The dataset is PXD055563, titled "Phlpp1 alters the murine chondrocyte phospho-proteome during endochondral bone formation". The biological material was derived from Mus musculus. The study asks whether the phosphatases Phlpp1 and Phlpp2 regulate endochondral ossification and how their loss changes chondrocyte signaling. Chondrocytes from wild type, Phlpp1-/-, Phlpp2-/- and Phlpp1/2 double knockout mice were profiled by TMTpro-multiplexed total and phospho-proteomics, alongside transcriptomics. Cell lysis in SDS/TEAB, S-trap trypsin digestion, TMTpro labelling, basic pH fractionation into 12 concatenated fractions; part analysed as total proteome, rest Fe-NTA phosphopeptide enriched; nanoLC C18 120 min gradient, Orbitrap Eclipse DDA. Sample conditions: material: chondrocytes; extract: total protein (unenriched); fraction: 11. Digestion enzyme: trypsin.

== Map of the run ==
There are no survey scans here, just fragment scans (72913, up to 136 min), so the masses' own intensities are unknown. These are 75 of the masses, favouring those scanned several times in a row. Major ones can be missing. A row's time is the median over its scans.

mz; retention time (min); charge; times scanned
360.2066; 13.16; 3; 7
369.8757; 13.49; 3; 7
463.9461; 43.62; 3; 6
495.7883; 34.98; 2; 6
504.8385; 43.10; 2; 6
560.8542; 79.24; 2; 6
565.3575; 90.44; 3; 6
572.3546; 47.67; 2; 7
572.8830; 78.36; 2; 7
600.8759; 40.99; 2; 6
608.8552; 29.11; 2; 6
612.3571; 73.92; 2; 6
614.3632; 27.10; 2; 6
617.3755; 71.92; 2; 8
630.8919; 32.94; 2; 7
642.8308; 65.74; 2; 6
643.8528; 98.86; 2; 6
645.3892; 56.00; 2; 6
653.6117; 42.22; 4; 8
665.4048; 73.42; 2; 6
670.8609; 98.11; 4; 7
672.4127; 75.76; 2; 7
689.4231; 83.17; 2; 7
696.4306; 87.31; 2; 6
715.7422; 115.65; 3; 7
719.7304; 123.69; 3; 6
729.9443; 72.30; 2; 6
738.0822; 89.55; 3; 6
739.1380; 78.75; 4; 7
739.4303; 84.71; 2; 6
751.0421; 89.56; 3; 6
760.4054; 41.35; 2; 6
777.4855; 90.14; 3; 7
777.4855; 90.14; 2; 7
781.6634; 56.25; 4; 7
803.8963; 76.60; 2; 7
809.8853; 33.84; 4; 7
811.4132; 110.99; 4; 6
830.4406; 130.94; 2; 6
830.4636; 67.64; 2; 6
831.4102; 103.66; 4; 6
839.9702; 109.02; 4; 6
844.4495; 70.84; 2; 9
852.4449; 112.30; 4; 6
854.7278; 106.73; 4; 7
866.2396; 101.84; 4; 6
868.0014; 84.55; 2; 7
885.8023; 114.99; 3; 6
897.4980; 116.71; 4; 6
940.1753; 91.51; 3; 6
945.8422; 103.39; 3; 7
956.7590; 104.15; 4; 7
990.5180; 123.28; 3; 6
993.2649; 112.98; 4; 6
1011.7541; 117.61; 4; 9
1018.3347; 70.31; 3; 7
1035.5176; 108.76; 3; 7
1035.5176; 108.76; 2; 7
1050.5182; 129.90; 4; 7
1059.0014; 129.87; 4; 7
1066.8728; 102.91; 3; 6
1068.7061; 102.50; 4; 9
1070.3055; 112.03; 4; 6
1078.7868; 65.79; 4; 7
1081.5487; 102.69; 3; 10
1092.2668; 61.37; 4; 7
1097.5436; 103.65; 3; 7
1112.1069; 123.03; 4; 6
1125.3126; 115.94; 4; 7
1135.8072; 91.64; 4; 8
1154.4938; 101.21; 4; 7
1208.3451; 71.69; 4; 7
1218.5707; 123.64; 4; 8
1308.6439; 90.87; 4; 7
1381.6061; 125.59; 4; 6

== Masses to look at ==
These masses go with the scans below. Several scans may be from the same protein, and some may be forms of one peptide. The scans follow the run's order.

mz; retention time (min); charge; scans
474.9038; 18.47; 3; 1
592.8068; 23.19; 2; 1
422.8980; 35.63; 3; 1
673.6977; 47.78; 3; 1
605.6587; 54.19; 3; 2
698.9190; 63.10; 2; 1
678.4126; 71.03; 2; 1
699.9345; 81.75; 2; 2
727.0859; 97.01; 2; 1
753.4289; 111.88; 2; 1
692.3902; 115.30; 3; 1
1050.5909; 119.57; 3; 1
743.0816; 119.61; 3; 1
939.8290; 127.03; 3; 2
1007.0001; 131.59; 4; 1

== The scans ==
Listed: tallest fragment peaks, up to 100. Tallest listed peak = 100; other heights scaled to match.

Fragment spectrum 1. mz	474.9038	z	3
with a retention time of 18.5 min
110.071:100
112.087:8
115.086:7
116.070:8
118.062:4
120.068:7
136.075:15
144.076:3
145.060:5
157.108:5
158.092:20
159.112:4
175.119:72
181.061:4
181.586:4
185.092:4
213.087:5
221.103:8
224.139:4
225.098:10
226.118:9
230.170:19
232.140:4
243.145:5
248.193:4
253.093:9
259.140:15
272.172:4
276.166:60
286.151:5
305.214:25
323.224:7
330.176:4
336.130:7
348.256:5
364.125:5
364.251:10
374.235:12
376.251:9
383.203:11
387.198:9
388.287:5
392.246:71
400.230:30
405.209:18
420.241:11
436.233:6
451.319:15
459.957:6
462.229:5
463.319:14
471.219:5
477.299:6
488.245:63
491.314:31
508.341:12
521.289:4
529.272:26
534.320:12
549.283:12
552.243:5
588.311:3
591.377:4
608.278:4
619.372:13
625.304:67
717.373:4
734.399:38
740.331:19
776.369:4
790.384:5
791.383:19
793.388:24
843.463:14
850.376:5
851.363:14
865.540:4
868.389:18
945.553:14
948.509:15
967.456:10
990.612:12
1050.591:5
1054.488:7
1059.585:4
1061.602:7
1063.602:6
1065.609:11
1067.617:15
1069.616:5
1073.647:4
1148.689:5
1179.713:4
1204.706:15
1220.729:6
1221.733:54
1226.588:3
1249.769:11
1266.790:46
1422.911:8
Annotation: [(110.071, "imm. H"), (175.119, "y1"), (392.246, "b1"), (625.304, "y5-64"), (488.245, "y4-64"), (276.166, "y2"), (734.399, "b4"), (491.314, "b2"), (305.214, "cleaved tag"), (158.092, "y1-17"), (740.331, "y6-64"), (868.389, "y7-64"), (405.209, "y3"), (259.140, "y2-17"), (463.319, "a2"), (619.372, "b3"), (967.456, "y8-64"), (364.251, "a1"), (387.198, "y3-18"), (112.087, "imm. R-17"), (436.233, "b5^2"), (157.108, "y1-18"), (552.243, "y4"), (591.377, "a3"), (717.373, "b4-17")]
Best candidate: (tmtpro)-SVQDHM(ox)ETR
Posterior probability: 99%
Protein: Tyrosine-protein kinase BAZ1B (Baz1b, Q9Z277)

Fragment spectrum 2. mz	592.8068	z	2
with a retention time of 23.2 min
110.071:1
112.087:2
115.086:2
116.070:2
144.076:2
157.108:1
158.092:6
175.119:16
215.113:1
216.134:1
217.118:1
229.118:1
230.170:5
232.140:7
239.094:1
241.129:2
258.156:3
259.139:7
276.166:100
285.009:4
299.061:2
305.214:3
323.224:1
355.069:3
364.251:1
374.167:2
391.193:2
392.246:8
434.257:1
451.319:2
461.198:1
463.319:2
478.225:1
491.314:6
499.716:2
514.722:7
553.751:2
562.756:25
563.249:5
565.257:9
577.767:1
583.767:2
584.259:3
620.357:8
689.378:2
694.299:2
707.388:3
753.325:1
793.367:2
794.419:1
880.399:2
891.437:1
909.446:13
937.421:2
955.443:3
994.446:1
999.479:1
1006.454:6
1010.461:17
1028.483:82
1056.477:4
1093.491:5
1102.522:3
Annotation: [(276.166, "y2"), (175.119, "y1"), (909.446, "b6"), (565.257, "y5"), (392.246, "b1"), (620.357, "b3"), (259.139, "y2-17"), (158.092, "y1-17"), (491.314, "b2"), (305.214, "cleaved tag"), (707.388, "b4"), (258.156, "y2-18"), (112.087, "imm. R-17"), (374.167, "y3-17"), (391.193, "y3"), (793.367, "y7"), (689.378, "b4-18"), (694.299, "y6"), (463.319, "a2"), (891.437, "b6-18"), (478.225, "y4"), (364.251, "a1"), (157.108, "y1-18"), (794.419, "b5"), (229.118, "internal VE"), (461.198, "y4-17")]
Best candidate: (tmtpro)-SVESSDTR
Posterior probability: 99%
Protein: Interleukin-1 receptor-associated kinase 4 (Irak4, Q8R4K2)

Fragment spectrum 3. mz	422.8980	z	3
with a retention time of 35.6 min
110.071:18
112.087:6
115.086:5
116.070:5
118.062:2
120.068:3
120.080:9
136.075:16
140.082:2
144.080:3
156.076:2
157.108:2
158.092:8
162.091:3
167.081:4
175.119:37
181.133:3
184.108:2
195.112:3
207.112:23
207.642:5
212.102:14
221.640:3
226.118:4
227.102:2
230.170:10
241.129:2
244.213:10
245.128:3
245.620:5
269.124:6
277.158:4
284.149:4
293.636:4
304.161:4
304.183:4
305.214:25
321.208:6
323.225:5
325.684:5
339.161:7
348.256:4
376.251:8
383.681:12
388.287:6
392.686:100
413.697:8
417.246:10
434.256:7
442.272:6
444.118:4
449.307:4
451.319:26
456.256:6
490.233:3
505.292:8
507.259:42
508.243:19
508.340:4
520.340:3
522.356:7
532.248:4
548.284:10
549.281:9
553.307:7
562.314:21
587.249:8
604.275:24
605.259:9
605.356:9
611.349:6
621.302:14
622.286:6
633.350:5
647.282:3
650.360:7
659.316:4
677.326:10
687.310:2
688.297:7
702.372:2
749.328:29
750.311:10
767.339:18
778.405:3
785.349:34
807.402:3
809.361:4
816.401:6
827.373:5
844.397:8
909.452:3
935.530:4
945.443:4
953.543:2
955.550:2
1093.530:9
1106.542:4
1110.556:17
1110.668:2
Annotation: [(175.119, "y1"), (305.214, "cleaved tag"), (417.246, "y3"), (677.326, "y5"), (548.284, "y4"), (158.092, "y1-17"), (434.256, "b1"), (816.401, "y6-17"), (112.087, "imm. R-17"), (659.316, "y5-18"), (304.161, "y2"), (702.372, "b3-17"), (157.108, "y1-18")]
Best candidate: (tmtpro)-EREMLER
Posterior probability: 85%
Protein: Tyrosine-protein kinase BAZ1B (Baz1b, Q9Z277)

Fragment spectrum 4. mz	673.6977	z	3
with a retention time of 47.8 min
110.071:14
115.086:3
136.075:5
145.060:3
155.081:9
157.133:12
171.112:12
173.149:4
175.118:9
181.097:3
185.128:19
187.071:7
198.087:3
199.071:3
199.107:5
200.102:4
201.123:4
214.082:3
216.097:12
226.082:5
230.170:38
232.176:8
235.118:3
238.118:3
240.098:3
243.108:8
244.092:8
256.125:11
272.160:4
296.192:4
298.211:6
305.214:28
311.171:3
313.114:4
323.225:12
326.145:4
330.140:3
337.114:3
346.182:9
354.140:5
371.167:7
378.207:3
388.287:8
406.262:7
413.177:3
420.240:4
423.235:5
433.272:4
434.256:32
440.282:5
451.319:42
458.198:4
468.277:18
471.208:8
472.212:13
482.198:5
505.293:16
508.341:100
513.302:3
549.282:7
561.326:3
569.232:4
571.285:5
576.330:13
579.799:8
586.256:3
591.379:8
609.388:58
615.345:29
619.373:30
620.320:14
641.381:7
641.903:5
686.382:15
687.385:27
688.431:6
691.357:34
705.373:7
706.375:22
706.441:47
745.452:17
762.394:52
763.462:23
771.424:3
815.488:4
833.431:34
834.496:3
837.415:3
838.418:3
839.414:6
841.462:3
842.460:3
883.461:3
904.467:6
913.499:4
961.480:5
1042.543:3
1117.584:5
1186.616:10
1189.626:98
Annotation: [(508.341, "y2"), (609.388, "y3"), (706.441, "y4"), (451.319, "y1"), (305.214, "cleaved tag"), (763.462, "y5"), (185.128, "b2"), (745.452, "y5-18"), (216.097, "internal SGA"), (157.133, "a2"), (591.379, "y3-18"), (371.167, "internal QNQ"), (688.431, "y4-18"), (298.211, "b3"), (296.192, "y3-18^2"), (200.102, "internal GAA"), (458.198, "internal SQNQ"), (272.160, "internal ALS"), (513.302, "b5"), (330.140, "internal SQN"), (834.496, "y6"), (883.461, "b8"), (198.087, "internal SGA-18")]
Best candidate: LALSQNQQSSGAAGPTGK(tmtpro)
Posterior probability: 99%
Protein: Luc7-like protein 3 (Luc7l3, Q5SUF2)

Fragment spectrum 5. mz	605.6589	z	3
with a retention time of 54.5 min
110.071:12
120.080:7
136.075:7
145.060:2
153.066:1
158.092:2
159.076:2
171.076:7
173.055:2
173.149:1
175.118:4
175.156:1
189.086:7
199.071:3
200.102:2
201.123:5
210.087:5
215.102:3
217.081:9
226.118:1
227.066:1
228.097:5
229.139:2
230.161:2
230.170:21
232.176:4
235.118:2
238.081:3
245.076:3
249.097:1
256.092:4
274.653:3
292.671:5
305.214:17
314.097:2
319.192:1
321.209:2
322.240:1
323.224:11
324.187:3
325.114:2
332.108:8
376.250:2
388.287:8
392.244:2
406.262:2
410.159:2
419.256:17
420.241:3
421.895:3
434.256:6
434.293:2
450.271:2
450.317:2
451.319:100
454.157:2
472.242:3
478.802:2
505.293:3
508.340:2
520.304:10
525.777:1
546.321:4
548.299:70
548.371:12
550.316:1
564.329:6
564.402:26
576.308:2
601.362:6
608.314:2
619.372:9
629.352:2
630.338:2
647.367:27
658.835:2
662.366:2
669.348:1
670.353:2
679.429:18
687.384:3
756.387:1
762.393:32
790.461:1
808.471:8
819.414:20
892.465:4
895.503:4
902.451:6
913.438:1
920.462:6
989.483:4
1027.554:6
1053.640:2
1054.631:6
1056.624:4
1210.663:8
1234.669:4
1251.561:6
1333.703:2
Annotation: [(451.319, "y1"), (548.299, "b2"), (762.393, "b4"), (647.367, "b3"), (564.402, "y2"), (819.414, "b5"), (679.429, "y3"), (419.256, "b1"), (305.214, "cleaved tag"), (520.304, "a2"), (619.372, "a3"), (217.081, "internal SE"), (808.471, "y4"), (332.108, "internal SED"), (189.086, "internal TS"), (171.076, "internal TS-18"), (920.462, "b6"), (902.451, "b6-18"), (1251.561, "b9"), (989.483, "b7-18"), (895.503, "y5"), (892.465, "a6"), (199.071, "internal SE-18"), (245.076, "internal ED"), (215.102, "internal VN(deam)"), (173.055, "internal N(deam)G"), (314.097, "internal SED-18"), (434.293, "y1-17"), (630.338, "b3-17"), (159.076, "internal GT"), (145.060, "internal N(deam)G-28"), (629.352, "b3-18"), (227.066, "internal ED-18"), (790.461, "y4-18")]
Best candidate: (tmtpro)-NEVN(deam)GTSEDIK(tmtpro)
Posterior probability: 99%
Protein: Luc7-like protein 3 (Luc7l3, Q5SUF2)

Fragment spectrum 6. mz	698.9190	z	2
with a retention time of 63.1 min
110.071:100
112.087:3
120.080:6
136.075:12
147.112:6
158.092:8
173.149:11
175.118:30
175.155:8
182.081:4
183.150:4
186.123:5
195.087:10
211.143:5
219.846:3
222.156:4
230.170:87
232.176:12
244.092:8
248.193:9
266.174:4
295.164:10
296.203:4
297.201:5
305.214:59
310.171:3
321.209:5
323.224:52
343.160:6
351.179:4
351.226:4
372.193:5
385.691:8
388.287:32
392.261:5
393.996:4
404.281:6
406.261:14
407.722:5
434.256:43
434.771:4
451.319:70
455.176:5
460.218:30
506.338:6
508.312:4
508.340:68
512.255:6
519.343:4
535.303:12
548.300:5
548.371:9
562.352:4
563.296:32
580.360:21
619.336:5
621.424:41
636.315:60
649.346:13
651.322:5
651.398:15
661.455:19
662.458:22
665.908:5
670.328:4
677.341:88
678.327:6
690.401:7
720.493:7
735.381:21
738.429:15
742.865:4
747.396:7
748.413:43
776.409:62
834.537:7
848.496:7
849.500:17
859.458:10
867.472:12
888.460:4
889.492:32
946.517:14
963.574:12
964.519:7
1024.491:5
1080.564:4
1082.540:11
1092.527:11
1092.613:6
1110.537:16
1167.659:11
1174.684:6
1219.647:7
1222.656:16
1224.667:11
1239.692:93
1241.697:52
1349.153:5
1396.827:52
Annotation: [(677.341, "b3"), (451.319, "y1"), (508.340, "y2"), (776.409, "b4"), (305.214, "cleaved tag"), (1396.827, "p"), (748.413, "a4"), (434.256, "b1"), (621.424, "y3"), (563.296, "b2"), (889.492, "b5"), (946.517, "b6"), (406.261, "a1"), (649.346, "a3"), (535.303, "a2"), (963.574, "y6"), (720.493, "y4"), (834.537, "y5"), (690.401, "p-17^2"), (343.160, "internal ENV")]
Best candidate: (tmtpro)-EENVLGK(tmtpro)
Posterior probability: 99%
Protein: Tyrosine-protein kinase BAZ1B (Baz1b, Q9Z277)

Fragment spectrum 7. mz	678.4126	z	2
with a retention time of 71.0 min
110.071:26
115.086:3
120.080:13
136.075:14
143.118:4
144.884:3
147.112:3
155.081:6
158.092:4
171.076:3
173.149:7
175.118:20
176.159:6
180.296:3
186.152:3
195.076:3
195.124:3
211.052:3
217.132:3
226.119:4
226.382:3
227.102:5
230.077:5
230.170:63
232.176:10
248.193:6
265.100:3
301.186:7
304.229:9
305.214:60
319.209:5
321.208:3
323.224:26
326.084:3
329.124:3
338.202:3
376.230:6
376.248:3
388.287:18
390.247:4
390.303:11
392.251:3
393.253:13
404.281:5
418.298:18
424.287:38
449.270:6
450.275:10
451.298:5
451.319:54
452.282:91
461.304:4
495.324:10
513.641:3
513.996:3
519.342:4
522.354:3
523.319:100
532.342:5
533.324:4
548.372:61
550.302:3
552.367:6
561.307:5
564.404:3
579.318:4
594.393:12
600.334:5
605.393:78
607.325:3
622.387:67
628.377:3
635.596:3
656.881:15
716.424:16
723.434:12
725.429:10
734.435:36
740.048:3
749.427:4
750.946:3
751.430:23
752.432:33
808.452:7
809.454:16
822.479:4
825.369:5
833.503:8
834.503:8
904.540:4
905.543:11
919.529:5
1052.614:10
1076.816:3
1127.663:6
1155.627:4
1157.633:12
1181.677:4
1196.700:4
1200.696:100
Annotation: none made
Best candidate: unknown

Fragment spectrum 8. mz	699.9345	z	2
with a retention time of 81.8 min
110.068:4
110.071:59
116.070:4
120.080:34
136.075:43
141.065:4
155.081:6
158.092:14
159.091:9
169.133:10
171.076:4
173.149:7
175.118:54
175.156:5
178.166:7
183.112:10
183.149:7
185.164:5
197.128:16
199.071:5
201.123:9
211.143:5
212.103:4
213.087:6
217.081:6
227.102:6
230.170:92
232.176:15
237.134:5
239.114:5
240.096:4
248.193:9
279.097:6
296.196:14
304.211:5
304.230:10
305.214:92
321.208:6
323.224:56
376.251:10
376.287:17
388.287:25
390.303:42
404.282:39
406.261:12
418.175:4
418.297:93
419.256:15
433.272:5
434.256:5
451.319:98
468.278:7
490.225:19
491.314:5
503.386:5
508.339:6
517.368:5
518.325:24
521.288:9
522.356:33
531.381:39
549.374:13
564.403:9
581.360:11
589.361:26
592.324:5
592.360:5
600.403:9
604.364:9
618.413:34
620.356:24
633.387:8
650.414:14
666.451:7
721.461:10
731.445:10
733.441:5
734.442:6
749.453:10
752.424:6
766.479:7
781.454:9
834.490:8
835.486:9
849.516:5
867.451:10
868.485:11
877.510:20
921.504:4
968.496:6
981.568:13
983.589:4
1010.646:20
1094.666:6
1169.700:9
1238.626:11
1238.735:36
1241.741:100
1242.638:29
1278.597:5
Annotation: [(451.319, "y1"), (418.297, "b1"), (305.214, "cleaved tag"), (390.303, "a1"), (531.381, "b2"), (618.413, "b3"), (522.356, "y2"), (877.510, "b5"), (650.414, "y3"), (981.568, "y6"), (868.485, "y5"), (749.453, "b4"), (731.445, "b4-18"), (721.461, "a4"), (781.454, "y4"), (600.403, "b3-18"), (633.387, "y3-17"), (849.516, "a5"), (503.386, "a2"), (418.175, "internal SMQA")]
Best candidate: (tmtpro)-LLSMQAK(tmtpro)
Posterior probability: 99%
Protein: Tyrosine-protein kinase BAZ1B (Baz1b, Q9Z277)

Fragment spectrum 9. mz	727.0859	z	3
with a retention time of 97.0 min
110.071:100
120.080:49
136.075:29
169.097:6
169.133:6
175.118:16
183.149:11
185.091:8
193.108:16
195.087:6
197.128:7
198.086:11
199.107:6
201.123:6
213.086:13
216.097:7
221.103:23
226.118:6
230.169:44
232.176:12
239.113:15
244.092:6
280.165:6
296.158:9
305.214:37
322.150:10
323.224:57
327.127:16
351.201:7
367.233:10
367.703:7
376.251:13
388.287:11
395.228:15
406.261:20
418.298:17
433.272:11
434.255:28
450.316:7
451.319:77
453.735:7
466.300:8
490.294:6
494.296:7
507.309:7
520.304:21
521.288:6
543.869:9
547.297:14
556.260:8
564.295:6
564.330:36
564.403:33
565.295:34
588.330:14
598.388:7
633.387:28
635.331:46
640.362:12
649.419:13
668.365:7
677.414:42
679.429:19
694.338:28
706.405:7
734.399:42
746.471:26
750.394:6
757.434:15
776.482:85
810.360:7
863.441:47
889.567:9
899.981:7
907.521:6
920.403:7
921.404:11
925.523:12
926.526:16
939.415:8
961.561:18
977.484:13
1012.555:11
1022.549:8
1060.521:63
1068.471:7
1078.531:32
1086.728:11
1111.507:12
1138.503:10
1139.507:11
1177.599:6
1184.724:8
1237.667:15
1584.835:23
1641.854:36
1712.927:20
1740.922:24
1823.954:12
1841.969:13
Annotation: [(776.482, "y4"), (451.319, "y1"), (1060.521, "b7-18"), (863.441, "b5"), (635.331, "b3"), (734.399, "b4"), (305.214, "cleaved tag"), (564.403, "y2"), (1078.531, "b7"), (679.429, "y3"), (977.484, "b6"), (889.567, "y5"), (706.405, "a4"), (521.288, "b2"), (1177.599, "b8")]
Best candidate: (tmtpro)-SENVENTVIIPDIK(tmtpro)
Posterior probability: 99%
Protein: E3 ubiquitin-protein ligase MYCBP2 (Mycbp2, Q7TPH6)
Probable second peptide in the scan: (tmtpro)-QSILPPPQSPAPIPFQR/3 at m/z 726.42, with y1 175.118, b2 520.304, y4 547.297, b3 633.387, b4 746.471, y6 757.434, y8 925.523, y9 1012.555, y11 1237.667

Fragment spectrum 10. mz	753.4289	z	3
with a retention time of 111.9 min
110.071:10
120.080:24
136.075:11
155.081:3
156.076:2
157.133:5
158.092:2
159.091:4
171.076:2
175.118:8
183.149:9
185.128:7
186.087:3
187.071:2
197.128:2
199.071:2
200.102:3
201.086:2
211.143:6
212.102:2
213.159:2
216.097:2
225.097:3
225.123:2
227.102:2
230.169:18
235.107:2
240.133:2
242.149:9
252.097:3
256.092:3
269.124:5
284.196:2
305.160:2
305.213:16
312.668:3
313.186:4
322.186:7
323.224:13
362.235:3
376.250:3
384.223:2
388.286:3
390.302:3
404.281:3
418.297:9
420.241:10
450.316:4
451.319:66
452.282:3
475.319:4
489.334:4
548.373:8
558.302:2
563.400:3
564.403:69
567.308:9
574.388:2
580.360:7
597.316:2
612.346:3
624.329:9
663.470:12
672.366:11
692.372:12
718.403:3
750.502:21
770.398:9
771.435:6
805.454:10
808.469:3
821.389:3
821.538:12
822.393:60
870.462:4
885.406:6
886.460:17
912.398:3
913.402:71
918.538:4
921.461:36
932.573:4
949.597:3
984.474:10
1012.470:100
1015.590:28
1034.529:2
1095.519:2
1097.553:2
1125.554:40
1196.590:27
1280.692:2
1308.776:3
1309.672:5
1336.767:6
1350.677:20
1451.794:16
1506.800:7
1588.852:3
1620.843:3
Annotation: [(1012.470, "b6"), (913.402, "b5"), (564.403, "y2"), (451.319, "y1"), (1125.554, "b7"), (1196.590, "b8"), (120.080, "imm. F"), (750.502, "y4"), (305.213, "cleaved tag"), (663.470, "y3"), (821.538, "y5"), (420.241, "b1"), (984.474, "a6"), (624.329, "b3"), (242.149, "internal LQ"), (567.308, "b2"), (185.128, "internal IA"), (885.406, "a5"), (1309.672, "b9"), (157.133, "internal IA-28"), (313.186, "internal ALQ"), (932.573, "y6-17"), (949.597, "y6"), (200.102, "internal QA"), (1097.553, "a7"), (284.196, "internal VIA"), (187.071, "internal GE"), (384.223, "internal ALQA"), (213.159, "internal VI")]
Best candidate: (tmtpro)-DFGEC(cam)VIALQASVIK(tmtpro)
Posterior probability: 99%
Protein: Tyrosine-protein kinase BAZ1B (Baz1b, Q9Z277)

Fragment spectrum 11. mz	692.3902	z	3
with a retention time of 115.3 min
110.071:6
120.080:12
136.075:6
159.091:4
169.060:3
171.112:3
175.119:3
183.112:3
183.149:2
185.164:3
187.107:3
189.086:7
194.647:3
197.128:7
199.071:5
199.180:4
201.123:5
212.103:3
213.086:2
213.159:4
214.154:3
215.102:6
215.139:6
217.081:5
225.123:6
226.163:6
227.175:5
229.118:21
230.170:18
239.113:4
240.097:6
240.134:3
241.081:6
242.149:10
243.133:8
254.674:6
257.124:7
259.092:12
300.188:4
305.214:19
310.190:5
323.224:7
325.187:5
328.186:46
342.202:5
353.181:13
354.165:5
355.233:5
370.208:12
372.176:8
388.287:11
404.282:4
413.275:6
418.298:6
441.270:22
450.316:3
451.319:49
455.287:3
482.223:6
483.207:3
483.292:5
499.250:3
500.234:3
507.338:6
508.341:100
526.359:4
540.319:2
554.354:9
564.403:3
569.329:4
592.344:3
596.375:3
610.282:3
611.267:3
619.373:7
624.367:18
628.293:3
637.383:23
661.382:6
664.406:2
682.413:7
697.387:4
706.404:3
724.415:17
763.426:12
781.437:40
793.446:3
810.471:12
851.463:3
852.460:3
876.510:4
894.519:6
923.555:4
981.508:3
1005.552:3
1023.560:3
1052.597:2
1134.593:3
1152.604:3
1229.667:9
Annotation: [(508.341, "y2"), (451.319, "y1"), (328.186, "b3"), (781.437, "y5"), (637.383, "y3"), (441.270, "b4"), (229.118, "b2"), (305.214, "cleaved tag"), (724.415, "y4"), (810.471, "b7"), (763.426, "y5-18"), (259.092, "internal EE"), (370.208, "internal LQQ"), (242.149, "internal LQ"), (554.354, "b5"), (243.133, "internal IE"), (372.176, "internal IEE"), (619.373, "y3-18"), (189.086, "internal SE-28"), (257.124, "internal QQ"), (682.413, "b6"), (215.139, "internal IE-28"), (413.275, "a4"), (215.102, "internal DV"), (225.123, "internal IE-18"), (226.163, "y1^2"), (254.674, "y2^2"), (241.081, "internal EE-18"), (894.519, "y6"), (355.233, "internal LLQ"), (227.175, "internal LL"), (354.165, "internal IEE-18"), (483.292, "internal LLQQ"), (201.123, "a2"), (310.190, "y3-18^2"), (199.071, "internal SE-18"), (217.081, "internal SE"), (199.180, "internal LL-28"), (526.359, "a5"), (213.159, "internal VL"), (876.510, "y6-18"), (923.555, "b8"), (300.188, "a3"), (1134.593, "y8-18"), (706.404, "y4-18"), (187.107, "internal DV-28"), (1152.604, "y8"), (185.164, "internal VL-28"), (500.234, "internal QIEE"), (499.250, "internal QQIE"), (214.154, "internal LQ-28"), (1023.560, "y7"), (1005.552, "y7-18"), (171.112, "internal LG"), (793.446, "b7-17"), (664.406, "b6-18"), (1052.597, "b9")]
Best candidate: IDVLLQQIEELGSEGK(tmtpro)
Posterior probability: 99%
Protein: Luc7-like protein 3 (Luc7l3, Q5SUF2)

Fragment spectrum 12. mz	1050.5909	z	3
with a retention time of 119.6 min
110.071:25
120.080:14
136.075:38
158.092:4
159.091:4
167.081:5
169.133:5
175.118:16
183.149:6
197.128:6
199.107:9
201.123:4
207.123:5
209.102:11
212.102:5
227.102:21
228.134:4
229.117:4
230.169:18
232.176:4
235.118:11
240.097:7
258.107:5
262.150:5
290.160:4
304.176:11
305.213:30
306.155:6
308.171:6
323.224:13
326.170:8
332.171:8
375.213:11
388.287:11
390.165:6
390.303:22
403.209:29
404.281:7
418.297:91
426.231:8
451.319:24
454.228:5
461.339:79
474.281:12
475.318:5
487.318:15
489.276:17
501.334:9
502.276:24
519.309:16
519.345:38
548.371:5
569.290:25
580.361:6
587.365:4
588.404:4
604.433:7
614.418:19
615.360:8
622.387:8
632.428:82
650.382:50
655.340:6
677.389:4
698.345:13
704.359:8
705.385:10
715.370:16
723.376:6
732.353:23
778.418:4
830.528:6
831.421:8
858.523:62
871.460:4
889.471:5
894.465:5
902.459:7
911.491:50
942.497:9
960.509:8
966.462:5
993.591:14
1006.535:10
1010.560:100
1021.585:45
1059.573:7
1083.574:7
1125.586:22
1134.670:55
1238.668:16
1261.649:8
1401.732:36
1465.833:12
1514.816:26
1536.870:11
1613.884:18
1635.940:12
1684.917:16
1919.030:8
Annotation: [(1010.560, "y9"), (418.297, "b1"), (632.428, "b3"), (858.523, "b5"), (1134.670, "b7"), (911.491, "y8"), (1021.585, "b6"), (136.075, "imm. Y"), (519.345, "b2"), (1401.732, "y12"), (305.213, "cleaved tag"), (403.209, "internal PPHA"), (1514.816, "y13"), (110.071, "imm. H"), (502.276, "internal PPHAV"), (1125.586, "y10"), (390.303, "a1"), (227.102, "internal PE"), (614.418, "b3-18"), (1613.884, "y14"), (489.276, "y4"), (175.118, "y1"), (715.370, "y6"), (1684.917, "y15"), (1238.668, "y11"), (993.591, "a6"), (698.345, "y6-17"), (1635.940, "b12"), (1465.833, "b10"), (1536.870, "b11"), (209.102, "internal HA"), (235.118, "internal PH"), (199.107, "internal PE-28"), (501.334, "b2-18"), (332.171, "internal PPH"), (1919.030, "y17"), (615.360, "internal PPHAVI"), (326.170, "internal VPE"), (604.433, "a3"), (390.165, "internal PEY"), (830.528, "a5"), (306.155, "internal PHA"), (308.171, "internal HAV"), (197.128, "internal VP"), (454.228, "internal PEVQ"), (207.123, "internal PH-28"), (894.465, "y8-17"), (262.150, "y2"), (169.133, "internal VP-28"), (229.117, "internal ID"), (158.092, "y1-17"), (228.134, "internal VQ"), (201.123, "internal ID-28")]
Best candidate: (tmtpro)-LTLPEYLPPHAVIYIDVPVPEVQSR
Posterior probability: 99%
Protein: NADH dehydrogenase [ubiquinone] 1 alpha subcomplex subunit 10, mitochondrial (Ndufa10, Q99LC3)

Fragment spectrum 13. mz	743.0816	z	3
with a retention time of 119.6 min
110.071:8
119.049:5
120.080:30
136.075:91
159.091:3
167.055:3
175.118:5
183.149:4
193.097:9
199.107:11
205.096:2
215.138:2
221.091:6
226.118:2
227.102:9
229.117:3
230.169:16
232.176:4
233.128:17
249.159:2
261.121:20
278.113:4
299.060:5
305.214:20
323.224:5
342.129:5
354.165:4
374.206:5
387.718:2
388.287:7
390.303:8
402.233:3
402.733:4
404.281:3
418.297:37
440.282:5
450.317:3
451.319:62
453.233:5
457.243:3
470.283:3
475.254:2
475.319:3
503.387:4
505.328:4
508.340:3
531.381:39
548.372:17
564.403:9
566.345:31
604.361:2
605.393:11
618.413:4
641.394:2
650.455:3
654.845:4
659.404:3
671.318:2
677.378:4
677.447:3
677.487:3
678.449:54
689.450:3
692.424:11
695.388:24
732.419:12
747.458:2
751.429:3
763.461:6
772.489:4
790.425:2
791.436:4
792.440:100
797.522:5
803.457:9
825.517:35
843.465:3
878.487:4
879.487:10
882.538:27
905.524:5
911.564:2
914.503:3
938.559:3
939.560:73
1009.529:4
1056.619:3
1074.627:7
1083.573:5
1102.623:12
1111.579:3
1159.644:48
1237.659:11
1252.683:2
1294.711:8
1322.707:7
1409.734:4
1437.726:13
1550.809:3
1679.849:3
Annotation: [(792.440, "y4"), (136.075, "imm. Y"), (939.560, "b6"), (451.319, "y1"), (678.449, "b3"), (1159.644, "b8"), (531.381, "b2"), (418.297, "b1"), (825.517, "b4"), (566.345, "y2"), (120.080, "imm. F"), (882.538, "b5"), (695.388, "y3"), (305.214, "cleaved tag"), (1102.623, "b7"), (199.107, "internal PE-28"), (193.097, "internal GY-28"), (227.102, "internal PE"), (390.303, "a1"), (1294.711, "a9"), (1074.627, "a7"), (1322.707, "b9"), (221.091, "internal GY"), (374.206, "internal YLP"), (797.522, "a4"), (342.129, "internal PED"), (905.524, "y5"), (677.378, "y3-18"), (503.387, "a2"), (278.113, "internal GGY"), (650.455, "a3"), (911.564, "a6"), (205.096, "internal FG"), (387.718, "y4-18^2")]
Best candidate: (tmtpro)-LIFFGGYGYLPEDK(tmtpro)
Posterior probability: 99%
Protein: Kelch domain-containing protein 2 (Klhdc2, Q4G5Y1)

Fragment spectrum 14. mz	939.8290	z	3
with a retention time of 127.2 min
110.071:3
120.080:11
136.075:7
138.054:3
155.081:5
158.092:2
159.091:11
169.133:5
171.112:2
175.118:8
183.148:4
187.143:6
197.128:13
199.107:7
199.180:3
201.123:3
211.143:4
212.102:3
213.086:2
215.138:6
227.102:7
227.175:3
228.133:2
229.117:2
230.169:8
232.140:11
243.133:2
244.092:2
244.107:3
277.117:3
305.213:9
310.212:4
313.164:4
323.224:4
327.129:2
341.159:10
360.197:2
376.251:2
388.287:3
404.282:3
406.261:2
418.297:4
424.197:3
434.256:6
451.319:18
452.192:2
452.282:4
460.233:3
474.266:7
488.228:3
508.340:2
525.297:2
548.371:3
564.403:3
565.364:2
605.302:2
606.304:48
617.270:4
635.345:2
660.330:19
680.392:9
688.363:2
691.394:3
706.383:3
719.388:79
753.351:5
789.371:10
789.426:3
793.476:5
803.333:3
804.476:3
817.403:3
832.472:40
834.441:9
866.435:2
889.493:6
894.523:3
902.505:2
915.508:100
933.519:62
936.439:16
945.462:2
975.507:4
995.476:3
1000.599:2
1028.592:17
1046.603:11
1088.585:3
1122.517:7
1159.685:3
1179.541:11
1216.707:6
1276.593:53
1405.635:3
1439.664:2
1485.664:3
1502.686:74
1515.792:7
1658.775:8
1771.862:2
Annotation: [(915.508, "b6-18"), (719.388, "b4"), (1502.686, "y13"), (933.519, "b6"), (1276.593, "y11"), (606.304, "b3"), (832.472, "b5"), (660.330, "y6"), (1028.592, "b7-18"), (936.439, "y8"), (197.128, "internal VP"), (1046.603, "b7"), (120.080, "imm. F"), (232.140, "y2"), (159.091, "imm. W"), (1179.541, "y10"), (789.371, "y7"), (341.159, "internal PGW"), (305.213, "cleaved tag"), (1658.775, "y15"), (175.118, "y1"), (227.102, "internal PE"), (474.266, "y4"), (1122.517, "y9"), (199.107, "internal PE-28"), (215.138, "internal IT"), (434.256, "b1"), (1216.707, "b9"), (187.143, "internal IT-28"), (169.133, "internal VP-28"), (155.081, "internal PG"), (617.270, "internal PGWFE"), (804.476, "a5"), (488.228, "internal PGWF"), (1159.685, "b8"), (691.394, "a4"), (199.180, "internal LI-28"), (1485.664, "y13-17"), (1405.635, "y12"), (244.107, "internal GW"), (201.123, "internal DL-28"), (277.117, "internal FE"), (227.175, "internal LI"), (229.117, "internal DL"), (243.133, "internal EL"), (406.261, "a1"), (158.092, "y1-17"), (171.112, "internal IG"), (1771.862, "y16")]
Best candidate: (tmtpro)-EGDLITIIGVPEPGWFEGELEGR
Posterior probability: 99%
Protein: Dynamin-binding protein (Dnmbp, Q6TXD4)

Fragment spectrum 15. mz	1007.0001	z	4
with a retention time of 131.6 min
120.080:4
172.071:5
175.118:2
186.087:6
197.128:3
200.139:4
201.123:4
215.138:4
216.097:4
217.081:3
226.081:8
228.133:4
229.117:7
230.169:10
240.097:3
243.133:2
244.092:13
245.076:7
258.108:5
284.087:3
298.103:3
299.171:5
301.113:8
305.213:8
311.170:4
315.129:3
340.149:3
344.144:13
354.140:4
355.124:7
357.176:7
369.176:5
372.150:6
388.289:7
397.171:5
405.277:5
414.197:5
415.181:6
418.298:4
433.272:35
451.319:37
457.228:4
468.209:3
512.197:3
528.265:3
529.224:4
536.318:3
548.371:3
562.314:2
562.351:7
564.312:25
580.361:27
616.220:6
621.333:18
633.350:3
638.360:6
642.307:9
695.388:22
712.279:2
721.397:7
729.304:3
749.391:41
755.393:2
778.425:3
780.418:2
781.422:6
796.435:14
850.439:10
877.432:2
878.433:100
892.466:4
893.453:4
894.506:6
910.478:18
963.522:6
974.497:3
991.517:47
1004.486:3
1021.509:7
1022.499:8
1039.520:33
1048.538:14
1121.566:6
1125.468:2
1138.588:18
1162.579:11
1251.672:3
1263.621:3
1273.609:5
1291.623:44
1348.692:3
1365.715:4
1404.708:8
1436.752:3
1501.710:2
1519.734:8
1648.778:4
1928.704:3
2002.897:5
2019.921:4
Annotation: [(878.433, "b5"), (991.517, "b6"), (1291.623, "b9"), (749.391, "b4"), (451.319, "y1"), (433.272, "b1"), (1039.520, "y6"), (580.361, "y2"), (564.312, "b2"), (695.388, "y3"), (621.333, "b3"), (910.478, "y5"), (1138.588, "y7"), (796.435, "y4"), (1048.538, "b7"), (344.144, "internal IDD"), (244.092, "internal NE"), (1162.579, "b8"), (850.439, "a5"), (226.081, "internal NE-18"), (305.213, "cleaved tag"), (1022.499, "y6-17"), (1404.708, "b10"), (1519.734, "b11"), (301.113, "internal GNE"), (1021.509, "y6-18"), (562.351, "y2-18"), (357.176, "internal NEL"), (721.397, "a4"), (229.117, "internal LD"), (245.076, "internal DE"), (372.150, "internal EQN"), (1121.566, "y7-17"), (186.087, "internal GQ"), (963.522, "a6"), (415.181, "internal DDLA"), (299.171, "internal LAN"), (1273.609, "b9-18"), (414.197, "internal EIGN"), (258.108, "internal QE"), (172.071, "internal GN"), (405.277, "a1"), (2002.897, "b15-17"), (201.123, "internal LD-28"), (2019.921, "b15"), (354.140, "internal EQN-18"), (457.228, "internal IIDD"), (893.453, "y5-17"), (1648.778, "b12"), (200.139, "internal NL-28"), (216.097, "internal NT"), (892.466, "y5-18"), (228.133, "internal NL"), (1365.715, "y9"), (215.138, "internal EI-28"), (240.097, "internal QE-18"), (1436.752, "y10"), (1263.621, "a9"), (1251.672, "y8"), (217.081, "internal TD"), (974.497, "b6-17"), (778.425, "y4-18"), (1348.692, "y9-17"), (536.318, "a2"), (315.129, "internal GQE"), (243.133, "internal EI")]
Best candidate: (tmtpro)-QMGQEIGNELDEQNEIIDDLANLVENTDEK(tmtpro)
Posterior probability: 99%
Protein: Syntaxin-8 (Stx8, O88983)

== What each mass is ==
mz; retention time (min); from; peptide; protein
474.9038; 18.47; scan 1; (tmtpro)-SVQDHM(ox)ETR; Baz1b
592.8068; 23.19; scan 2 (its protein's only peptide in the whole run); (tmtpro)-SVESSDTR; Irak4 (rests on one peptide)
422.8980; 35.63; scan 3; (tmtpro)-EREMLER; Baz1b
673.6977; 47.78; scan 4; LALSQNQQSSGAAGPTGK(tmtpro); Luc7l3
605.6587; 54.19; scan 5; (tmtpro)-NEVN(deam)GTSEDIK(tmtpro); Luc7l3
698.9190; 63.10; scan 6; (tmtpro)-EENVLGK(tmtpro); Baz1b
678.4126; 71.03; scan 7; no label; -
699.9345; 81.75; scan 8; (tmtpro)-LLSMQAK(tmtpro); Baz1b
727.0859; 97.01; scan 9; (tmtpro)-SENVENTVIIPDIK(tmtpro); Mycbp2
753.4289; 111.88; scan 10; (tmtpro)-DFGEC(cam)VIALQASVIK(tmtpro); Baz1b
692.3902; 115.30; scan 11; IDVLLQQIEELGSEGK(tmtpro); Luc7l3
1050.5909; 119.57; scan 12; (tmtpro)-LTLPEYLPPHAVIYIDVPVPEVQSR; Ndufa10
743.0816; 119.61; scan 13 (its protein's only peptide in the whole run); (tmtpro)-LIFFGGYGYLPEDK(tmtpro); Klhdc2 (rests on one peptide)
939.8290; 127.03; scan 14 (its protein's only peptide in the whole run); (tmtpro)-EGDLITIIGVPEPGWFEGELEGR; Dnmbp (rests on one peptide)
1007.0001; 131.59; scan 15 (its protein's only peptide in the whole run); (tmtpro)-QMGQEIGNELDEQNEIIDDLANLVENTDEK(tmtpro); Stx8 (rests on one peptide)

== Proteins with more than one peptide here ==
- Scans 1, 3, 6, 8 and 10: 5 peptides of Tyrosine-protein kinase BAZ1B (Baz1b, Q9Z277). These scans cover residues 568-574, 762-770, 812-818, 848-854 and 1092-1106 of its 1479 residues.
- Scans 4, 5 and 11: 3 peptides of Luc7-like protein 3 (Luc7l3, Q5SUF2). These scans cover residues 107-124, 136-151 and 414-424 of its 432 residues.